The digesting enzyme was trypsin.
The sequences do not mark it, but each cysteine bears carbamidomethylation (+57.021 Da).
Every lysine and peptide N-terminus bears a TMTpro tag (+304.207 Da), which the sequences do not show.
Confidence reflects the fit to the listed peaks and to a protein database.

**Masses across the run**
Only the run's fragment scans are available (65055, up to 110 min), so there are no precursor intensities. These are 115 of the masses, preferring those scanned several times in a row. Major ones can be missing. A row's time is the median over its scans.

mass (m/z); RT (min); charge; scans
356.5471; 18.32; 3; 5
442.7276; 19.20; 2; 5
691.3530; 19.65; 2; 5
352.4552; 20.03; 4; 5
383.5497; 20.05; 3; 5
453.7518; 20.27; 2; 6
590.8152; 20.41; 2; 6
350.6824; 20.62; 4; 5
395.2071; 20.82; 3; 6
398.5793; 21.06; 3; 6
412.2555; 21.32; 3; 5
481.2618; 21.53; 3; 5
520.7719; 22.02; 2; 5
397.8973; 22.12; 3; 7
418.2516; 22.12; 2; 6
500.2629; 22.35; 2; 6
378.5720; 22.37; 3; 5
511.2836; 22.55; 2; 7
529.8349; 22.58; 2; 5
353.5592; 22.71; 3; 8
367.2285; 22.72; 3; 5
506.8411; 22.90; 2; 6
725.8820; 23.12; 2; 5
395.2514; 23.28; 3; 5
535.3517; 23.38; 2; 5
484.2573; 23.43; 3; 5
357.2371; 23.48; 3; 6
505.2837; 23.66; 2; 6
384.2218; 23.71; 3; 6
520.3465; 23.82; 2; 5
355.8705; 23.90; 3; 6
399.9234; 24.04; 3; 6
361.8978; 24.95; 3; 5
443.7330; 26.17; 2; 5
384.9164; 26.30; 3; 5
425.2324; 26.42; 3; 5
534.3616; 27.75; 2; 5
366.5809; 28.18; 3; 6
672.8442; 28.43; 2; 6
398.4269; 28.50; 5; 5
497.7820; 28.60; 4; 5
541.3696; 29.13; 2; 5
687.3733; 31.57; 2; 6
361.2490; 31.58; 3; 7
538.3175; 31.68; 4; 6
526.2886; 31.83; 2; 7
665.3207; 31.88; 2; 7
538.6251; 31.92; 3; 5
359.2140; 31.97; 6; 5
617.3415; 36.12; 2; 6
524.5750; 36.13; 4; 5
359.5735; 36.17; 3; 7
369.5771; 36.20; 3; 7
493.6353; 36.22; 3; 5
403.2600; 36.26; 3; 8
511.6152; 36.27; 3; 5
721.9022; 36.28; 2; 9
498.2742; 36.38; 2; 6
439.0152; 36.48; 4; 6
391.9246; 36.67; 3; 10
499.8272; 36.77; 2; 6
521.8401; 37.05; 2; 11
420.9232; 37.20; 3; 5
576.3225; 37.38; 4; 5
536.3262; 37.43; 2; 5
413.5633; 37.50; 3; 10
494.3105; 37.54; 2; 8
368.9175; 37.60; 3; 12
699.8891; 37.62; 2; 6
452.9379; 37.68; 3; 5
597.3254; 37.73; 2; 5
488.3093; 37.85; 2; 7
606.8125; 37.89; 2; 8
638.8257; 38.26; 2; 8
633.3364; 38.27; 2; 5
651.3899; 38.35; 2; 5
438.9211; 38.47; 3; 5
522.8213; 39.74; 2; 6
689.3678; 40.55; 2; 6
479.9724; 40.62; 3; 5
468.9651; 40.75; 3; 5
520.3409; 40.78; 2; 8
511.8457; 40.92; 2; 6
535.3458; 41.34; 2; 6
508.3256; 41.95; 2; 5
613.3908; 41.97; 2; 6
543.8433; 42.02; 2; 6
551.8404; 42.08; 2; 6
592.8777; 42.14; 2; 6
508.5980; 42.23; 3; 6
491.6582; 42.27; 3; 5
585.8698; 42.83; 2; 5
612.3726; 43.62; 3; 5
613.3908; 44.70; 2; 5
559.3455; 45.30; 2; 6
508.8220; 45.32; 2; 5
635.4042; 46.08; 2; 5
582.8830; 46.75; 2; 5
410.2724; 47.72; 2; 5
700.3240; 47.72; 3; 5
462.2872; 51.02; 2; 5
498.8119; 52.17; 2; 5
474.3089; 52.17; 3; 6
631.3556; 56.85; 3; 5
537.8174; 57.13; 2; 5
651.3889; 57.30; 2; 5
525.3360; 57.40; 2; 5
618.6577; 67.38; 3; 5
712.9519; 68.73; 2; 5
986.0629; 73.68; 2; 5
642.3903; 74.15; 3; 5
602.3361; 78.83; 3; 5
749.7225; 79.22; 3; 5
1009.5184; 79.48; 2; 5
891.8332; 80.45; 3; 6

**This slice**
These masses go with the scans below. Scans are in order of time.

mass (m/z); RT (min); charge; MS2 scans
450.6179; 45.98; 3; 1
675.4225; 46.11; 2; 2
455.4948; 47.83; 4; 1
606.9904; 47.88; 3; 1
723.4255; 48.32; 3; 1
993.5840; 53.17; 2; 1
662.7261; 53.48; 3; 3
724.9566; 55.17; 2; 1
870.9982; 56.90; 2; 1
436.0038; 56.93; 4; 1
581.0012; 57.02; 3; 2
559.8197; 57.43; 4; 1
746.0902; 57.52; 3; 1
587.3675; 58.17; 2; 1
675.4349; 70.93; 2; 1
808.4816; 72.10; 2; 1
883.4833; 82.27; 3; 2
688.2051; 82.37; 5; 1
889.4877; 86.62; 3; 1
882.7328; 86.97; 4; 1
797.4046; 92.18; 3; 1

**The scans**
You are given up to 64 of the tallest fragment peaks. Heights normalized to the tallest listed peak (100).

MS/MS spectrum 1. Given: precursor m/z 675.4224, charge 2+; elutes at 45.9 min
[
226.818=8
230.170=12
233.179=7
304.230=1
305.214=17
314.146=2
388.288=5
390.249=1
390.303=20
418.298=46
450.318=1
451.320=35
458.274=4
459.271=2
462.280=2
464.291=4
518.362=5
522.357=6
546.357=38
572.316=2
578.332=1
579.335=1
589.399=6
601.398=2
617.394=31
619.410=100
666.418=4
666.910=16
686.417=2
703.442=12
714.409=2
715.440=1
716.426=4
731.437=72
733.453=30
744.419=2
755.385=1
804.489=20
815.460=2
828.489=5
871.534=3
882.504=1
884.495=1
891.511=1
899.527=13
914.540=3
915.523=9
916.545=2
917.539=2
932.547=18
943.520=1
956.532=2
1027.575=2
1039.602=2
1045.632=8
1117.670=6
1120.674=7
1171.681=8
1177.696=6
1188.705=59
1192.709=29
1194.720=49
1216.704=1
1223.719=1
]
ID: LQANPAK
Chance of being right: 0.99
Other candidates: n/a
Peak identities: y3+ = 619.410; b4+ = 731.437; b1+ = 418.298; b2+ = 546.357; y1+ = 451.320; b3+ = 617.394; y4+ = 733.453; y5+ = 804.489; a1+ = 390.303; y6+ = 932.547; tag ion = 305.214; p-NH3++ = 666.910; b6+ = 899.527; a4+ = 703.442; y6-NH3+ = 915.523; a3+ = 589.399; y2+ = 522.357; a2+ = 518.362; b5+ = 828.489; y4-NH3+ = 716.426; p-H2O++ = 666.418; a6+ = 871.534; y3-H2O+ = 601.398; b4-NH3+ = 714.409; QAN internal = 314.146; b6-NH3+ = 882.504; y4-H2O+ = 715.440

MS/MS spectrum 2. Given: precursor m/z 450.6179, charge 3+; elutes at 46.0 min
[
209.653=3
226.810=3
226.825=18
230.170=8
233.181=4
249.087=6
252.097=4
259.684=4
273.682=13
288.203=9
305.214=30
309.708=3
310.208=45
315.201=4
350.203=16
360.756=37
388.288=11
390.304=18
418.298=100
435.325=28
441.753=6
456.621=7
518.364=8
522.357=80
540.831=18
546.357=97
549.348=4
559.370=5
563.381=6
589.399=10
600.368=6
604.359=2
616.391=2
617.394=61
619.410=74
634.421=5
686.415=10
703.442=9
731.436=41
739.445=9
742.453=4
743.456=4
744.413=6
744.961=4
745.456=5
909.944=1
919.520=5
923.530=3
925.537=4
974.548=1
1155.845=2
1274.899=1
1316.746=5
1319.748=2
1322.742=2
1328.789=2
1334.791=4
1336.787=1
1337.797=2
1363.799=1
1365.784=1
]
Same neutral mass as scan 1, in a different charge state and at about the same time. Shared peaks include scan 1's b1+, b2+, b3+, b4+, y2+ and y3+.
ID: LQANPAK
Chance of being right: 0.98
Other candidates: n/a
Peak identities: b1+ = 418.298; b2+ = 546.357; y2+ = 522.357; y3+ = 619.410; b3+ = 617.394; y3++ = 310.208; b4+ = 731.436; tag ion = 305.214; a1+ = 390.304; a3+ = 589.399; a4+ = 703.442; a2+ = 518.364; b3-NH3+ = 600.368

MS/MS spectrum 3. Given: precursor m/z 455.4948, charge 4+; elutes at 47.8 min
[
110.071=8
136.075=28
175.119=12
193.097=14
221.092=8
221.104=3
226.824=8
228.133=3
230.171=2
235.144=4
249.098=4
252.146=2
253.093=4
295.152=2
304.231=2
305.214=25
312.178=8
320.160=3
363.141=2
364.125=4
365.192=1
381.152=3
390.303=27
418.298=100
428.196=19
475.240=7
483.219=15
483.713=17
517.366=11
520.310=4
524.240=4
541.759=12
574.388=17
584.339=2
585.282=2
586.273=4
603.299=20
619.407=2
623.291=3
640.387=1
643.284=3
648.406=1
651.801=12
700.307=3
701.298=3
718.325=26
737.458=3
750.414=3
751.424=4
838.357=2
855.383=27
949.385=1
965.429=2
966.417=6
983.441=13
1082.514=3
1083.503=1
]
ID: LVGYVQHDQYHR
Chance of being right: 0.99
Other candidates: n/a
Peak identities: b1+ = 418.298; Y immonium = 136.075; y6+ = 855.383; a1+ = 390.303; y5+ = 718.325; tag ion = 305.214; y4+ = 603.299; y6++ = 428.196; y7-NH3++ = 483.713; b3+ = 574.388; y7-H2O++ = 483.219; GY-CO internal = 193.097; y7+ = 983.441; y1+ = 175.119; y8++ = 541.759; y10++ = 651.801; b2+ = 517.366; GY internal = 221.092; H immonium = 110.071; y2+ = 312.178; y3+ = 475.240; y7-NH3+ = 966.417; y4-NH3+ = 586.273; HD internal = 253.093; QHD internal = 381.152; y8+ = 1082.514; y9++ = 623.291; b4+ = 737.458; y5-NH3+ = 701.298; VQ internal = 228.133; y10-NH3++ = 643.284; VGY internal = 320.160; y6-NH3+ = 838.357; y7-H2O+ = 965.429; y2-NH3+ = 295.152; VQH internal = 365.192

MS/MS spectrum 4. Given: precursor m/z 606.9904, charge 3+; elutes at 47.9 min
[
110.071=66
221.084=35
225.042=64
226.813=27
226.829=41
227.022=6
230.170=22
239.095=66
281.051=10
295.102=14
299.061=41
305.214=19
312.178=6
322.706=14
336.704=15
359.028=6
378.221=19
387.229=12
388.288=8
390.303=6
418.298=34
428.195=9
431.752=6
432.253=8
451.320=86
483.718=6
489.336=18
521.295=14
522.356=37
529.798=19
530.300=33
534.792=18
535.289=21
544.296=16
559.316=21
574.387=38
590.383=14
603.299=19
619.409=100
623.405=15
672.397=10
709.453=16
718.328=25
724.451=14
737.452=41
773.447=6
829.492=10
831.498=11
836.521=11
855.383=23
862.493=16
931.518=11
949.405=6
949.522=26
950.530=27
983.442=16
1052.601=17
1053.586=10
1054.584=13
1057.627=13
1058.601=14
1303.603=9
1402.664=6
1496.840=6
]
Same neutral mass as scan 3, at another charge and at about the same time. The peaks in common include scan 3's b3+, b4+, y2+, y4+, y5+, y6+, y6++ and y7+.
ID: LVGYVQHDQYHR
Chance of being right: 0.99
Other candidates: n/a
Peak identities: H immonium = 110.071; b4+ = 737.452; b3+ = 574.387; b1+ = 418.298; y5+ = 718.328; y6+ = 855.383; tag ion = 305.214; y4+ = 603.299; y7+ = 983.442; a4+ = 709.453; b5+ = 836.521; y6++ = 428.195; a1+ = 390.303; y2+ = 312.178

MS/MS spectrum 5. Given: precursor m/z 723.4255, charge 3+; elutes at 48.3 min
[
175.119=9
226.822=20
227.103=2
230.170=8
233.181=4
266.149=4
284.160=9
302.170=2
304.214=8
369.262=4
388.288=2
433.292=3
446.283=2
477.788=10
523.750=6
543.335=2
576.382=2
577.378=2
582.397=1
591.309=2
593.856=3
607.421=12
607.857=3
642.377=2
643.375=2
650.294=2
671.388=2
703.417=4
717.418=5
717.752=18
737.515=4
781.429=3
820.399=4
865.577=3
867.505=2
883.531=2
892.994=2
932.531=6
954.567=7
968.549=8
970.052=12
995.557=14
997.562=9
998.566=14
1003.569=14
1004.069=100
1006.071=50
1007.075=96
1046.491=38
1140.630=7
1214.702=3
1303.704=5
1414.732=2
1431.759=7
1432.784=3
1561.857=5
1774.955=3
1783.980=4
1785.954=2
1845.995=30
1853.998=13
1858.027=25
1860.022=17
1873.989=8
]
ID: KQYGEAFEKR
Chance of being right: 0.99
Other candidates: n/a
Peak identities: p-NH3+++ = 717.752; y2+ = 607.421; y5++ = 477.788; y1+ = 175.119; y2++ = 304.214; y9+ = 1431.759; y5+ = 954.567; y7+ = 1140.630; y8+ = 1303.704; p-H2O+++ = 717.418; b8+ = 1561.857; b1++ = 369.262; b1+ = 737.515; b8++ = 781.429; b5++ = 607.857; b5+ = 1214.702; b2+ = 865.577; b2++ = 433.292; y4+ = 883.531; y9-NH3+ = 1414.732; b6++ = 643.375; b4++ = 543.335

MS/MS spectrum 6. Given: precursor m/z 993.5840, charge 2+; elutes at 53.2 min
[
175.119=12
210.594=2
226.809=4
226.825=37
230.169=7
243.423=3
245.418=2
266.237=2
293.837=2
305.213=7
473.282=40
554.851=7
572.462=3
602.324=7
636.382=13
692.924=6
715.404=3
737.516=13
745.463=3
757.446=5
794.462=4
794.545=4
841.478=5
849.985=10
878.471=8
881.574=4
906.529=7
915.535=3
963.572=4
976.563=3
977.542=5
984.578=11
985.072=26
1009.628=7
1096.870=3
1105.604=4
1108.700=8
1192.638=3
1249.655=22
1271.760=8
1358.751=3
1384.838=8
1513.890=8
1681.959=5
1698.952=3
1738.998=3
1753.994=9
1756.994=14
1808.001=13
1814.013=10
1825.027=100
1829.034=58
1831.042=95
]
ID: KGSQVYIEGQLR
Chance of being right: 0.99
Other candidates: n/a
Peak identities: y4+ = 473.282; p-NH3++ = 985.072; y11+ = 1249.655; b1+ = 737.516; b6++ = 636.382; y1+ = 175.119; p-H2O++ = 984.578; b10++ = 849.985; b6+ = 1271.760; b8+ = 1513.890; y7+ = 878.471; b5+ = 1108.700; b7+ = 1384.838; y5+ = 602.324; tag ion = 305.213; b4+ = 1009.628; b11++ = 906.529; b7++ = 692.924; b10-NH3+ = 1681.959; b8++ = 757.446; b10-NH3++ = 841.478; y8+ = 977.542; b3+ = 881.574; b2+ = 794.545; y9+ = 1105.604; y10+ = 1192.638; b10+ = 1698.952; y6+ = 715.404

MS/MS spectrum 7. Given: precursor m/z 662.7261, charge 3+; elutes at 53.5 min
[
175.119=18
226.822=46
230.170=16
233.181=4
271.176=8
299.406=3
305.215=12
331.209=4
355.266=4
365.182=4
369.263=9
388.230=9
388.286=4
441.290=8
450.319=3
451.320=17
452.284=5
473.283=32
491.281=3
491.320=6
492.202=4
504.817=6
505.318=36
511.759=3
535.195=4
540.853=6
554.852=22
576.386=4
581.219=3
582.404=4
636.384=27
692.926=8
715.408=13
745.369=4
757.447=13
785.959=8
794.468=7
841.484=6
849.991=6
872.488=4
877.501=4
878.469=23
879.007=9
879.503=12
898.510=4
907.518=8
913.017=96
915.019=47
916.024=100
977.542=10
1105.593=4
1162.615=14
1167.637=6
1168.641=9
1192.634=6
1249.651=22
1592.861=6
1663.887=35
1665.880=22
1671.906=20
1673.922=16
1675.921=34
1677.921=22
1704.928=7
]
The same neutral mass as scan 6, at another charge and at about the same time. The peaks in common include scan 6's y1+, y4+, y6+, y7+, y8+, y9+, y10+ and y11+.
ID: KGSQVYIEGQLR
Chance of being right: 0.99
Other candidates: n/a
Peak identities: b4++ = 505.318; y4+ = 473.283; b6++ = 636.384; y7+ = 878.469; b5++ = 554.852; y11+ = 1249.651; y1+ = 175.119; y6+ = 715.408; b8++ = 757.447; tag ion = 305.215; y8+ = 977.542; b1++ = 369.263; y2-NH3+ = 271.176; b9++ = 785.959; b7++ = 692.926; b3++ = 441.290; y10+ = 1192.634; b10++ = 849.991; b10-NH3++ = 841.484; y9+ = 1105.593

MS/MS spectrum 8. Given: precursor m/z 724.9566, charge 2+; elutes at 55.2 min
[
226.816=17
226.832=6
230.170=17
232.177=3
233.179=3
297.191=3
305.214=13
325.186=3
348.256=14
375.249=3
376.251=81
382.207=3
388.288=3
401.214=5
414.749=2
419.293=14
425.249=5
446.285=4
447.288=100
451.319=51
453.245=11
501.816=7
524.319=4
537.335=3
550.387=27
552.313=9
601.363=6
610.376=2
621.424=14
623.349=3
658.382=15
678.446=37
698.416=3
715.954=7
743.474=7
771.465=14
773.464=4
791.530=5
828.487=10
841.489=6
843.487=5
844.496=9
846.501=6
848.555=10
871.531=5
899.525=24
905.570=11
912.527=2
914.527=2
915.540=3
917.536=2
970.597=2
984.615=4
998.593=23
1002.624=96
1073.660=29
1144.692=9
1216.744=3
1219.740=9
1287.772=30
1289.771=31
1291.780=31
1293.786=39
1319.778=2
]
ID: AAPGGLGAVK
Chance of being right: 0.99
Other candidates: n/a
Peak identities: b2+ = 447.288; y8+ = 1002.624; b1+ = 376.251; y1+ = 451.319; y4+ = 678.446; y9+ = 1073.660; y2+ = 550.387; b8+ = 899.525; b9+ = 998.593; b5+ = 658.382; y3+ = 621.424; a1+ = 348.256; b6+ = 771.465; a2+ = 419.293; tag ion = 305.214; y7+ = 905.570; PGGLGA internal = 453.245; y6+ = 848.555; b7+ = 828.487; y8++ = 501.816; a6+ = 743.474; p-H2O++ = 715.954; b4+ = 601.363; y5+ = 791.530; a8+ = 871.531; y9++ = 537.335; PGGL internal = 325.186; PGGLG internal = 382.207; a9+ = 970.597

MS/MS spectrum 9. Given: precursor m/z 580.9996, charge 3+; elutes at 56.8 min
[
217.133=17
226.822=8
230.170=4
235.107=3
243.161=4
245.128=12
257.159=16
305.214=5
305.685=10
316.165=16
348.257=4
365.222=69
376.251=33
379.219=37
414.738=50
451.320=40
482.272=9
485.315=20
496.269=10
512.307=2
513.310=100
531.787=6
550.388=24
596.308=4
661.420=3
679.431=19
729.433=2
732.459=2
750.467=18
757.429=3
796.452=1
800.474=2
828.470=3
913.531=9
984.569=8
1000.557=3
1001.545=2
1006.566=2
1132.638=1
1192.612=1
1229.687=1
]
ID: AHPFAYAEVK
Chance of being right: 0.99
Other candidates: n/a
Peak identities: b2+ = 513.310; b5++ = 414.738; y1+ = 451.320; b4++ = 379.219; b1+ = 376.251; y2+ = 550.388; a2+ = 485.315; y3+ = 679.431; y4+ = 750.467; PF-CO internal = 217.133; b2++ = 257.159; PFA internal = 316.165; PF internal = 245.128; b3++ = 305.685; b6++ = 496.269; y5+ = 913.531; y6+ = 984.569; b7++ = 531.787; tag ion = 305.214; a1+ = 348.257; b8++ = 596.308; y3-H2O+ = 661.420; AY internal = 235.107; b4+ = 757.429; b5+ = 828.470; a5+ = 800.474; a4+ = 729.433; y4-H2O+ = 732.459

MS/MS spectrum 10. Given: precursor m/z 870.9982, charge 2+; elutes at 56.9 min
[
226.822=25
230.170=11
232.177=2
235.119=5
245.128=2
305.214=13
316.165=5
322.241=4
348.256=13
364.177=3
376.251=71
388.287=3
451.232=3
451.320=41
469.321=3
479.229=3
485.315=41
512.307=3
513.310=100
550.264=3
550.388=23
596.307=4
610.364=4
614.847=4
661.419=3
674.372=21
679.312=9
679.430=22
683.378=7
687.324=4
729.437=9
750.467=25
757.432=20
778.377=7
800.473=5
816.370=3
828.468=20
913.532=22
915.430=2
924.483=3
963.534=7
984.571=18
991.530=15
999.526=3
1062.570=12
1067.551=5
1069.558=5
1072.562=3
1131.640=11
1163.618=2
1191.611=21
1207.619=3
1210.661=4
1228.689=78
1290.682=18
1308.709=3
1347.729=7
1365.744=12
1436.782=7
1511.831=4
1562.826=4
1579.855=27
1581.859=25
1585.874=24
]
Same neutral mass as scan 9, in a different charge state and at about the same time. Shared peaks include scan 9's b5+, b8++, y1+, y2+, y3+, y4+, y5+ and y6+.
ID: AHPFAYAEVK
Chance of being right: 0.99
Other candidates: n/a
Peak identities: b2+ = 513.310; y8+ = 1228.689; b1+ = 376.251; a2+ = 485.315; y1+ = 451.320; y4+ = 750.467; y2+ = 550.388; y3+ = 679.430; y5+ = 913.532; b8+ = 1191.611; y9-H2O++ = 674.372; b5+ = 828.468; b4+ = 757.432; y6+ = 984.571; b9+ = 1290.682; b6+ = 991.530; a1+ = 348.256; tag ion = 305.214; y9+ = 1365.744; b7+ = 1062.570; y7+ = 1131.640; PFAYAE internal = 679.312; a4+ = 729.437; y9++ = 683.378; y9-H2O+ = 1347.729; a6+ = 963.534; a5+ = 800.473; PFA internal = 316.165; HP internal = 235.119; b8++ = 596.307; y8++ = 614.847; b3+ = 610.364; PFAYA internal = 550.264; PFAY internal = 479.229; y3-H2O+ = 661.419; PF internal = 245.128; a8+ = 1163.618

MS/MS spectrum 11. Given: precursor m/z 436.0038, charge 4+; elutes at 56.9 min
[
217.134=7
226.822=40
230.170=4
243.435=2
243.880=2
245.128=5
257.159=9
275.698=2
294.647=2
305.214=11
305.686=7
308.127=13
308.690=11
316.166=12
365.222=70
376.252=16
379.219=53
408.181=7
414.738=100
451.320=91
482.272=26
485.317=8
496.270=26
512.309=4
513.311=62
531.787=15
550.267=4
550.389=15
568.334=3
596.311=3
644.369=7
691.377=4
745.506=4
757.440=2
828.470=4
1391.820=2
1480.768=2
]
Same neutral mass as scan 10, at another charge and at about the same time. The peaks in common include scan 10's b1+, b2+, b5+, b8++, y1+ and y2+.
ID: AHPFAYAEVK
Chance of being right: 0.99
Other candidates: n/a
Peak identities: b5++ = 414.738; y1+ = 451.320; b2+ = 513.311; b4++ = 379.219; b6++ = 496.270; b1+ = 376.252; y2+ = 550.389; b7++ = 531.787; PFA internal = 316.166; tag ion = 305.214; b2++ = 257.159; a2+ = 485.317; PF-CO internal = 217.134; b3++ = 305.686; PF internal = 245.128; b5+ = 828.470; PFAYA internal = 550.267; b8++ = 596.311; y2++ = 275.698

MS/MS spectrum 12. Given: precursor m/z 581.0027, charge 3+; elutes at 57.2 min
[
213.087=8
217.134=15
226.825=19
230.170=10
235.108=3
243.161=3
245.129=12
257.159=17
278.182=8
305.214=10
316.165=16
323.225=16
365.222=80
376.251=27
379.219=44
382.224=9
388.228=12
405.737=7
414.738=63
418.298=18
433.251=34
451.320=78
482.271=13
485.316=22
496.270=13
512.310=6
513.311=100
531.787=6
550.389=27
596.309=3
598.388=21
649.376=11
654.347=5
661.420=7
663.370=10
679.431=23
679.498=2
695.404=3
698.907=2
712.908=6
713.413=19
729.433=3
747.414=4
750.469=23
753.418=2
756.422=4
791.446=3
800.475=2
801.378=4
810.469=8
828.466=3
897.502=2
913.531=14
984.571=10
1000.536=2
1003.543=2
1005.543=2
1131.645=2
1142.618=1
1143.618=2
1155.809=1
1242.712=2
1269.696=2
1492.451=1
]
Same neutral mass as scan 11, at another charge and at about the same time. The peaks in common include that scan's b4++, b5+, b5++, b6++, b7++, b8++, y1+ and y2+.
ID: AHPFAYAEVK
Chance of being right: 0.99
Other candidates: n/a
Peak identities: b2+ = 513.311; y1+ = 451.320; b5++ = 414.738; b4++ = 379.219; y2+ = 550.389; b1+ = 376.251; y4+ = 750.469; y3+ = 679.431; a2+ = 485.316; b2++ = 257.159; PFA internal = 316.165; PF-CO internal = 217.134; y5+ = 913.531; b6++ = 496.270; PF internal = 245.129; y6+ = 984.571; tag ion = 305.214; b5-H2O++ = 405.737; y3-H2O+ = 661.420; b7++ = 531.787; b8++ = 596.309; b5+ = 828.466; AY internal = 235.108; y7+ = 1131.645; a5+ = 800.475

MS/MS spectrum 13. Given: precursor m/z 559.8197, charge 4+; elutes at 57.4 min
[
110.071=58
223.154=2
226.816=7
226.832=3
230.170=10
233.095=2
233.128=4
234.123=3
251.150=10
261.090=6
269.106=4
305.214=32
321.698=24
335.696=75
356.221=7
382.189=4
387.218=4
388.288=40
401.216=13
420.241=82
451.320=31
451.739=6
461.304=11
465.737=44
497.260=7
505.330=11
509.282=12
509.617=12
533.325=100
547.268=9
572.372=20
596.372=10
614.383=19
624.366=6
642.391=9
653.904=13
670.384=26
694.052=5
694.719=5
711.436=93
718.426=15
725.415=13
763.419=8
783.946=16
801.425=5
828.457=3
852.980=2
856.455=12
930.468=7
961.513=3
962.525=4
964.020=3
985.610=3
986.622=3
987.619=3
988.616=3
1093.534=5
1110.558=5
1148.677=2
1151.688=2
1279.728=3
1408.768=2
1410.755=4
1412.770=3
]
ID: DLHMEYKPYK
Chance of being right: 0.99
Other candidates: n/a
Peak identities: b2+ = 533.325; y3+ = 711.436; b1+ = 420.241; b3++ = 335.696; H immonium = 110.071; b5++ = 465.737; tag ion = 305.214; y1+ = 451.320; b3+ = 670.384; y4++ = 572.372; y2+ = 614.383; y7++ = 783.946; y6++ = 718.426; b4++ = 401.216; y5++ = 653.904; EYK internal = 725.415; b7+++ M+1 = 509.617; b7+++ = 509.282; MEYK internal = 856.455; a2+ = 505.330; y2-H2O+ = 596.372; LH internal = 251.150; a3+ = 642.391; b6++ = 547.268; b7++ = 763.419; b5+ = 930.468; y3++ = 356.221; ME internal = 261.090; b6+ = 1093.534; b4+ = 801.425; LHM internal = 382.189; HM internal = 269.106; ME-CO internal = 233.095; LH-CO internal = 223.154

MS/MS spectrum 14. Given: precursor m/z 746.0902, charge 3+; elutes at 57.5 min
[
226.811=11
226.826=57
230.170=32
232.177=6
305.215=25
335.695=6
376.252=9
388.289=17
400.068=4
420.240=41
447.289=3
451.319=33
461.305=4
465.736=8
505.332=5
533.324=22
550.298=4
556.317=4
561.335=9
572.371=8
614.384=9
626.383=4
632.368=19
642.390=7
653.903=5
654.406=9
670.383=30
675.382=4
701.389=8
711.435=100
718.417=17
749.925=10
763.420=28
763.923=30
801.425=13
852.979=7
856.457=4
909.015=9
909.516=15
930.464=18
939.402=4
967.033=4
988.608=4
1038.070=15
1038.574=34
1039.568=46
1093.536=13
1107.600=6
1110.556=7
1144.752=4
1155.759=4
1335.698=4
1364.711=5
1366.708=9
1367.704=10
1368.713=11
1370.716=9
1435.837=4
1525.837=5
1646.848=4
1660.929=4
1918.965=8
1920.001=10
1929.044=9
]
Same neutral mass as scan 13, in a different charge state and at about the same time. Recurring here: that scan's b6+, b7++, y1+, y2+, y3+, y4++, y5++ and y6++.
ID: DLHMEYKPYK
Chance of being right: 0.99
Other candidates: n/a
Peak identities: y3+ = 711.435; b1+ = 420.240; y1+ = 451.319; b7++ M+1 = 763.923; b3+ = 670.383; b7++ = 763.420; tag ion = 305.215; b2+ = 533.324; b5+ = 930.464; y6++ = 718.417; y9++ M+1 = 909.516; b6+ = 1093.536; b4+ = 801.425; y9++ = 909.015; y2+ = 614.384; b5++ = 465.736; y4++ = 572.371; a3+ = 642.390; b3++ = 335.695; a2+ = 505.332; b7+ = 1525.837; y5++ = 653.903; MEYK internal = 856.457; y6+ = 1435.837

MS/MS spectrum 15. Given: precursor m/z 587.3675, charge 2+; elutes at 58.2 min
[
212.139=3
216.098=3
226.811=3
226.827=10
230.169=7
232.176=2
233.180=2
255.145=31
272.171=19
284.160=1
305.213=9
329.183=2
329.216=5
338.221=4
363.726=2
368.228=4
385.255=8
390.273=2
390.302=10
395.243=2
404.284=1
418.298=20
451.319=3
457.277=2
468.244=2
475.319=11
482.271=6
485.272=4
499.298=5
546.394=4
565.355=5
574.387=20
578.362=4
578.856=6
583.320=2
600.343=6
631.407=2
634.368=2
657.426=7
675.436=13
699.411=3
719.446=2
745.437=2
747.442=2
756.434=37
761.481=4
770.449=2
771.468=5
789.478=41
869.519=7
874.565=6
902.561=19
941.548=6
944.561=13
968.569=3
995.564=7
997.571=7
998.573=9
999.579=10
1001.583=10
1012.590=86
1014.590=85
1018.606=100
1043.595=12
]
ID: IGVTNLPR
Chance of being right: 0.99
Other candidates: n/a
Peak identities: b5+ = 789.478; y7+ = 756.434; y2-NH3+ = 255.145; b3+ = 574.387; b1+ = 418.298; b6+ = 902.561; y2+ = 272.171; b4+ = 675.436; b2+ = 475.319; a1+ = 390.302; tag ion = 305.213; y3+ = 385.255; b4-H2O+ = 657.426; y5+ = 600.343; y4-NH3+ = 482.271; a6+ = 874.565; p-NH3++ = 578.856; b5-H2O+ = 771.468; y4+ = 499.298; p-H2O++ = 578.362; a3+ = 546.394; a5+ = 761.481; y3-NH3+ = 368.228; y6+ = 699.411; y5-NH3+ = 583.320; TNL internal = 329.183

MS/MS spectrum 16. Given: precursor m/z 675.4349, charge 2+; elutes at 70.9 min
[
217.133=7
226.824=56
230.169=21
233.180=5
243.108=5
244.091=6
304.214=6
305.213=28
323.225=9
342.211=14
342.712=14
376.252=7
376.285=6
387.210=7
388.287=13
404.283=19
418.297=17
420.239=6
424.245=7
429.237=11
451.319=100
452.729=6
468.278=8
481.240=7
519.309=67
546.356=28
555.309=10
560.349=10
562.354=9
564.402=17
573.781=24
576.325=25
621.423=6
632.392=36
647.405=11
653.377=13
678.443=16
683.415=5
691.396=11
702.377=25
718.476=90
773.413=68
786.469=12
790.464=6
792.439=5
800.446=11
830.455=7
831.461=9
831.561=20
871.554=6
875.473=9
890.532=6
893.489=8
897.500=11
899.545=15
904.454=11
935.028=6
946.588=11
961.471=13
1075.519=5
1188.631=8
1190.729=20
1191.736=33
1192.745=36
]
ID: VDLPGIK
Chance of being right: 0.99
Other candidates: n/a
Peak identities: y1+ = 451.319; y4+ = 718.476; b2+ = 519.309; b3+ = 632.392; tag ion = 305.213; y5+ = 831.561; b1+ = 404.283; y2+ = 564.402; b6+ = 899.545; b5+ = 786.469; y6+ = 946.588; a6+ = 871.554; a1+ = 376.285; y3+ = 621.423
Looks chimeric with: YSFAMGNAAENIK [z=3] - b2+ = 555.309; y3+ = 678.443; b3+ = 702.377; b4+ = 773.413; b5+ = 904.454; b6+ = 961.471; b7+ = 1075.519

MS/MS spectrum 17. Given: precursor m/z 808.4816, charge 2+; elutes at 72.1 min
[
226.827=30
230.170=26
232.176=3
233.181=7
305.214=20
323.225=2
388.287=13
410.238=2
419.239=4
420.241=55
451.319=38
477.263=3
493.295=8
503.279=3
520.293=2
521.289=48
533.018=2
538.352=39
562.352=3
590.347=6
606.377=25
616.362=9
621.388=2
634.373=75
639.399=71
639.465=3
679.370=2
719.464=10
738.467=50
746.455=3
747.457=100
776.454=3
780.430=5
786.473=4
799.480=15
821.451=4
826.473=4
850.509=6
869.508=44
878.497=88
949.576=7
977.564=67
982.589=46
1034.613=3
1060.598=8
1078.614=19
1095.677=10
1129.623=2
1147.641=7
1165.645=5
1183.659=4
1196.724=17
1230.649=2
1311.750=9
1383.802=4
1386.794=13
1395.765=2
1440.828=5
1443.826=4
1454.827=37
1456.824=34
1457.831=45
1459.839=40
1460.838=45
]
ID: DTILMVTSK
Chance of being right: 0.99
Other candidates: n/a
Peak identities: b4+ = 747.457; b5+ = 878.497; b3+ = 634.373; y3+ = 639.399; b6+ = 977.564; b1+ = 420.241; y4+ = 738.467; b2+ = 521.289; y6+ = 982.589; y5+ = 869.508; y2+ = 538.352; y1+ = 451.319; a3+ = 606.377; tag ion = 305.214; b7+ = 1078.614; y8+ = 1196.724; p-H2O++ = 799.480; y7+ = 1095.677; a4+ = 719.464; b3-H2O+ = 616.362; b7-H2O+ = 1060.598; a2+ = 493.295; a6+ = 949.576; b8-H2O+ = 1147.641; y8-NH3++ = 590.347; b8+ = 1165.645; b2-H2O+ = 503.279; y3-H2O+ = 621.388

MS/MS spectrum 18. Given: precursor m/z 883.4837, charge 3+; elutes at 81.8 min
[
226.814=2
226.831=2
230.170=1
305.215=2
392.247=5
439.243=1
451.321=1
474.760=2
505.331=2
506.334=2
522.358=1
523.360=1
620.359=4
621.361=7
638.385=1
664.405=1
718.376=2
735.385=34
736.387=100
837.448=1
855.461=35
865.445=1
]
ID: AMIEAGAAAVHFED[-18.0106]QLASVK
Chance of being right: 0.15
Other candidates: AMIEAGAAAVHFEDQLAS[-18.0106]VK, 0.10; AMIEAGAAAVHFE[-18.0106]DQLASVK, 0.10
Positional isomers that this scan does not fully resolve.
Peak identities under the best match: tag ion = 305.215; y1+ = 451.321

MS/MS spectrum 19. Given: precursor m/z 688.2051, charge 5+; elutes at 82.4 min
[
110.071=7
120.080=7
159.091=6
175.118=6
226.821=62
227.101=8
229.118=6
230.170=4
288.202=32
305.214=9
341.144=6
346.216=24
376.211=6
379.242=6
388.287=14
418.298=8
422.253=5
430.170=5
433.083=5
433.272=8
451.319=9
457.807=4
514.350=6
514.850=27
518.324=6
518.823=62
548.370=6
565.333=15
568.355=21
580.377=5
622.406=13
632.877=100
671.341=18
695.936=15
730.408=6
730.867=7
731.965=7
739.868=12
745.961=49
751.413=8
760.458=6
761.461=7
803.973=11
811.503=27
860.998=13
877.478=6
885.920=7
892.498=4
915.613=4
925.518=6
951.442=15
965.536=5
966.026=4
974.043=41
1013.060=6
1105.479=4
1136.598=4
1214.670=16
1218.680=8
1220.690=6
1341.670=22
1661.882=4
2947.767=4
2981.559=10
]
ID: QGNKVELLPENSEFKPIVVDLR
Chance of being right: 0.99
Other candidates: n/a
Peak identities: b6++ = 632.877; b4++ = 518.823; b8++ = 745.961; y14++ = 974.043; y2+ = 288.202; y7+ = 811.503; b5++ = 568.355; y9++ = 695.936; y12++ = 860.998; y8++ = 622.406; y11++ = 803.973; tag ion = 305.214; b1+ = 433.272; PE internal = 227.101; F immonium = 120.080; y10++ = 760.458; y13++ = 925.518; PEN internal = 341.144; VE internal = 229.118; y1+ = 175.118; FK internal = 580.377; y14-NH3++ = 965.536
Looks chimeric with: IM[+15.9949]WVMYEHPETHFEELALR [z=4] - b2+ = 565.333; y6+ = 730.408; b3+ = 751.413; y7+ = 877.478; y11+ = 1341.670

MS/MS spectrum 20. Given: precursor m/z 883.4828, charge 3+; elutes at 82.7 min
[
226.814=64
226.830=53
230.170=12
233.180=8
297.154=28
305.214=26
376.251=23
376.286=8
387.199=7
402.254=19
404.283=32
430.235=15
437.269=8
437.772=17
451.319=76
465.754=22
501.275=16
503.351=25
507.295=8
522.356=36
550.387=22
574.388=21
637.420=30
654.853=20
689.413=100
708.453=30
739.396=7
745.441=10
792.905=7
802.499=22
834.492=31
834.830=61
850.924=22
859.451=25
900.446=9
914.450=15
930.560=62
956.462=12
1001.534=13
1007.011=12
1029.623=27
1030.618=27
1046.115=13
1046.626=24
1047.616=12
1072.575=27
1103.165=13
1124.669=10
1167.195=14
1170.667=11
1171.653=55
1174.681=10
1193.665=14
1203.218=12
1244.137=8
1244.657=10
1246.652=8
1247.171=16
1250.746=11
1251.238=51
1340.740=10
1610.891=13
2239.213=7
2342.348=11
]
ID: AMIE[-18.0106]AGAAAVHFEDQLASVK
Chance of being right: 0.85
Other candidates: n/a
Peak identities: y1+ = 451.319; b10+ = 1171.653; y3+ = 637.420; y4+ = 708.453; b9+ = 1072.575; tag ion = 305.214; b6+ = 859.451; y7-H2O+ = 1046.626; b1+ = 376.251; y2+ = 550.387; b11++ = 654.853; b15++ = 914.450; y8+ = 1193.665; b8+ = 1001.534; y7-NH3+ = 1047.616; y9+ = 1340.740; b2+ = 507.295; y10++ = 739.396; b13++ = 792.905

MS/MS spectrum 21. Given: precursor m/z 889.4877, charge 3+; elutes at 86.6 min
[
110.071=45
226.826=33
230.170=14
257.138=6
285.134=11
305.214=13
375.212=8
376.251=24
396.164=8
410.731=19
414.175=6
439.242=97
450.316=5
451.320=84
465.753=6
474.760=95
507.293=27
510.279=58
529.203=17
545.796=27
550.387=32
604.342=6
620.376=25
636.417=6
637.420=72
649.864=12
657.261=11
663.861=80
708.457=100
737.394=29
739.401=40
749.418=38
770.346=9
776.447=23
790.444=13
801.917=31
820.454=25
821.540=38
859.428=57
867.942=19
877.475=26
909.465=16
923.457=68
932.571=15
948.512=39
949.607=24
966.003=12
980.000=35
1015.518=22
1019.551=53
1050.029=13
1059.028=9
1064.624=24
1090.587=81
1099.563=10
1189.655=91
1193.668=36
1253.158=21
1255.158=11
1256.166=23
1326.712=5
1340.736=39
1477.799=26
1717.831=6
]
Relative to scan 20, the neutral mass is about 18.01 Da heavier. Shared peaks include that scan's b2+, y1+, y2+, y3+, y4+, y8+, y9+ and y10++. Moved by the same mass, divided by the ion's charge: scan 20's b6+ to 877.475, b8+ to 1019.551, b9+ to 1090.587, b10+ to 1189.655, b11++ to 663.861.
ID: AMIEAGAAAVHFEDQLASVK
Chance of being right: 0.99
Other candidates: n/a
Peak identities: y4+ = 708.457; b10+ = 1189.655; y1+ = 451.320; b9+ = 1090.587; b11++ = 663.861; y3+ = 637.420; b15++ = 923.457; b14++ = 859.428; b8+ = 1019.551; H immonium = 110.071; y10++ = 739.401; b7+ = 948.512; y9+ = 1340.736; b4+ = 749.418; y5+ = 821.540; y8+ = 1193.668; b16++ = 980.000; y2+ = 550.387; b13++ = 801.917; b12++ = 737.394; b2+ = 507.293; b6+ = 877.475; y10+ = 1477.799; b3+ = 620.376; b5+ = 820.454; y7+ = 1064.624; b1+ = 376.251; y6+ = 949.607; b17++ = 1015.518; HFED internal = 529.203; y6-NH3+ = 932.571; tag ion = 305.214; b18-H2O++ = 1050.029; HF internal = 285.134; b19-H2O++ = 1099.563; b18++ = 1059.028; HFE-H2O internal = 396.164; HFE internal = 414.175; HF-CO internal = 257.138; b11+ = 1326.712

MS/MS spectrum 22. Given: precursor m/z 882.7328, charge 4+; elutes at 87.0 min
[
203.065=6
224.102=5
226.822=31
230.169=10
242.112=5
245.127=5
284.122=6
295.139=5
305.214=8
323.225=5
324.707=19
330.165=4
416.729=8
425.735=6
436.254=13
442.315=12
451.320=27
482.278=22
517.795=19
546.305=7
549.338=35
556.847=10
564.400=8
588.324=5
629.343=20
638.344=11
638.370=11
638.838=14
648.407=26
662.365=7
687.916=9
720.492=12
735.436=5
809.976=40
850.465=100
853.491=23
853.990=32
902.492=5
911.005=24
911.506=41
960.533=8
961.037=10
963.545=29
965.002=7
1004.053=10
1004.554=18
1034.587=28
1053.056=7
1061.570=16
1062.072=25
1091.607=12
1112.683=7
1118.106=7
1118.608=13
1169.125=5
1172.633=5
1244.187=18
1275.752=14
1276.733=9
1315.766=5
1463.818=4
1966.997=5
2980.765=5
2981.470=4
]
ID: MIVSDIAGTTIDSVDSPFVYNDKK
Chance of being right: 0.99
Other candidates: n/a
Peak identities: b5+ = 850.465; y10++ M+1 = 911.506; y8++ = 809.976; b2+ = 549.338; y9++ M+1 = 853.990; b6+ = 963.545; b7+ = 1034.587; y1+ = 451.320; b3+ = 648.407; y13++ M+1 = 1062.072; y10++ = 911.005; y9++ = 853.491; y12++ M+1 = 1004.554; y13++ = 1061.570; y5+ = 1275.752; y14++ M+1 = 1118.608; b1+ = 436.254; y2++ = 442.315; b8+ = 1091.607; y11++ M+1 = 961.037; y12++ = 1004.053; y4++ = 556.847; y6++ = 687.916; tag ion = 305.214; y11++ = 960.533; y13-NH3++ = 1053.056; y14++ = 1118.106; y4+ = 1112.683; SD internal = 203.065; b4+ = 735.436; y10-NH3++ = 902.492; PF internal = 245.127; TID internal = 330.165

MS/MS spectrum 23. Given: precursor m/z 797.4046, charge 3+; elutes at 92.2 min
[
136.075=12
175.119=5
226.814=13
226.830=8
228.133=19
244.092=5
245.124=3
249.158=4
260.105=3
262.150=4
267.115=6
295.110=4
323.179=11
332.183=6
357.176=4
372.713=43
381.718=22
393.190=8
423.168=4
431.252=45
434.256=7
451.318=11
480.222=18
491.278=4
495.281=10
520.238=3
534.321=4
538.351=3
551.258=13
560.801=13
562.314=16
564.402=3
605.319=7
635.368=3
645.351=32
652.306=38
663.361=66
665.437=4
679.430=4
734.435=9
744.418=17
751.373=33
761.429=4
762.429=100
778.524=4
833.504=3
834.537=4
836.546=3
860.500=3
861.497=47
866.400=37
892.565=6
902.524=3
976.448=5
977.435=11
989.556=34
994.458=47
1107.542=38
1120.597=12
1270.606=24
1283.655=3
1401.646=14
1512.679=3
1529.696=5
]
ID: EGATVVQMYLQDVTASMSR
Chance of being right: 0.99
Other candidates: n/a
Peak identities: b5+ = 762.429; b4+ = 663.361; b6+ = 861.497; y9+ = 994.458; y10+ = 1107.542; y6+ = 652.306; y8+ = 866.400; b7+ = 989.556; y7+ = 751.373; b4-H2O+ = 645.351; y11+ = 1270.606; VQ internal = 228.133; y4+ = 480.222; b5-H2O+ = 744.418; b3+ = 562.314; y12+ = 1401.646; y5+ = 551.258; b8+ = 1120.597; Y immonium = 136.075; y9-NH3+ = 977.435; a5+ = 734.435; y3+ = 393.190; b1+ = 434.256; MY-CO internal = 267.115; y13+ = 1529.696; y9-H2O+ = 976.448; QD internal = 244.092; y1+ = 175.119; MY internal = 295.110; LQD internal = 357.176; b2+ = 491.278; y2+ = 262.150; a3+ = 534.321; QMY internal = 423.168; y13-NH3+ = 1512.679; y2-NH3+ = 245.124; b9+ = 1283.655; QM internal = 260.105; a4+ = 635.368; a6+ = 833.504; YLQD internal = 520.238

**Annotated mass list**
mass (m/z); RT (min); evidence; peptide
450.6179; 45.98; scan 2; LQANPAK
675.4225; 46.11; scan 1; LQANPAK
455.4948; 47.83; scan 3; LVGYVQHDQYHR
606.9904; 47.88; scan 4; LVGYVQHDQYHR
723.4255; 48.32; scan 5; KQYGEAFEKR
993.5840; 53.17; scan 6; KGSQVYIEGQLR
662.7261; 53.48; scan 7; KGSQVYIEGQLR
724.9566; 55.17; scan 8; AAPGGLGAVK
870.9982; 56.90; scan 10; AHPFAYAEVK
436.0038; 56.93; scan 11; AHPFAYAEVK
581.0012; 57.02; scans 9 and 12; AHPFAYAEVK
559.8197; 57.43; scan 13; DLHMEYKPYK
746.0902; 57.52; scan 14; DLHMEYKPYK
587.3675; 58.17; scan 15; IGVTNLPR
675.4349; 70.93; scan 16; VDLPGIK
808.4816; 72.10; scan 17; DTILMVTSK
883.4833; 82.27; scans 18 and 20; AMIE[-18.0106]AGAAAVHFEDQLASVK
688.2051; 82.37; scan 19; QGNKVELLPENSEFKPIVVDLR
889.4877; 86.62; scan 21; AMIEAGAAAVHFEDQLASVK
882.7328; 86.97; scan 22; MIVSDIAGTTIDSVDSPFVYNDKK
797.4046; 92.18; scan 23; EGATVVQMYLQDVTASMSR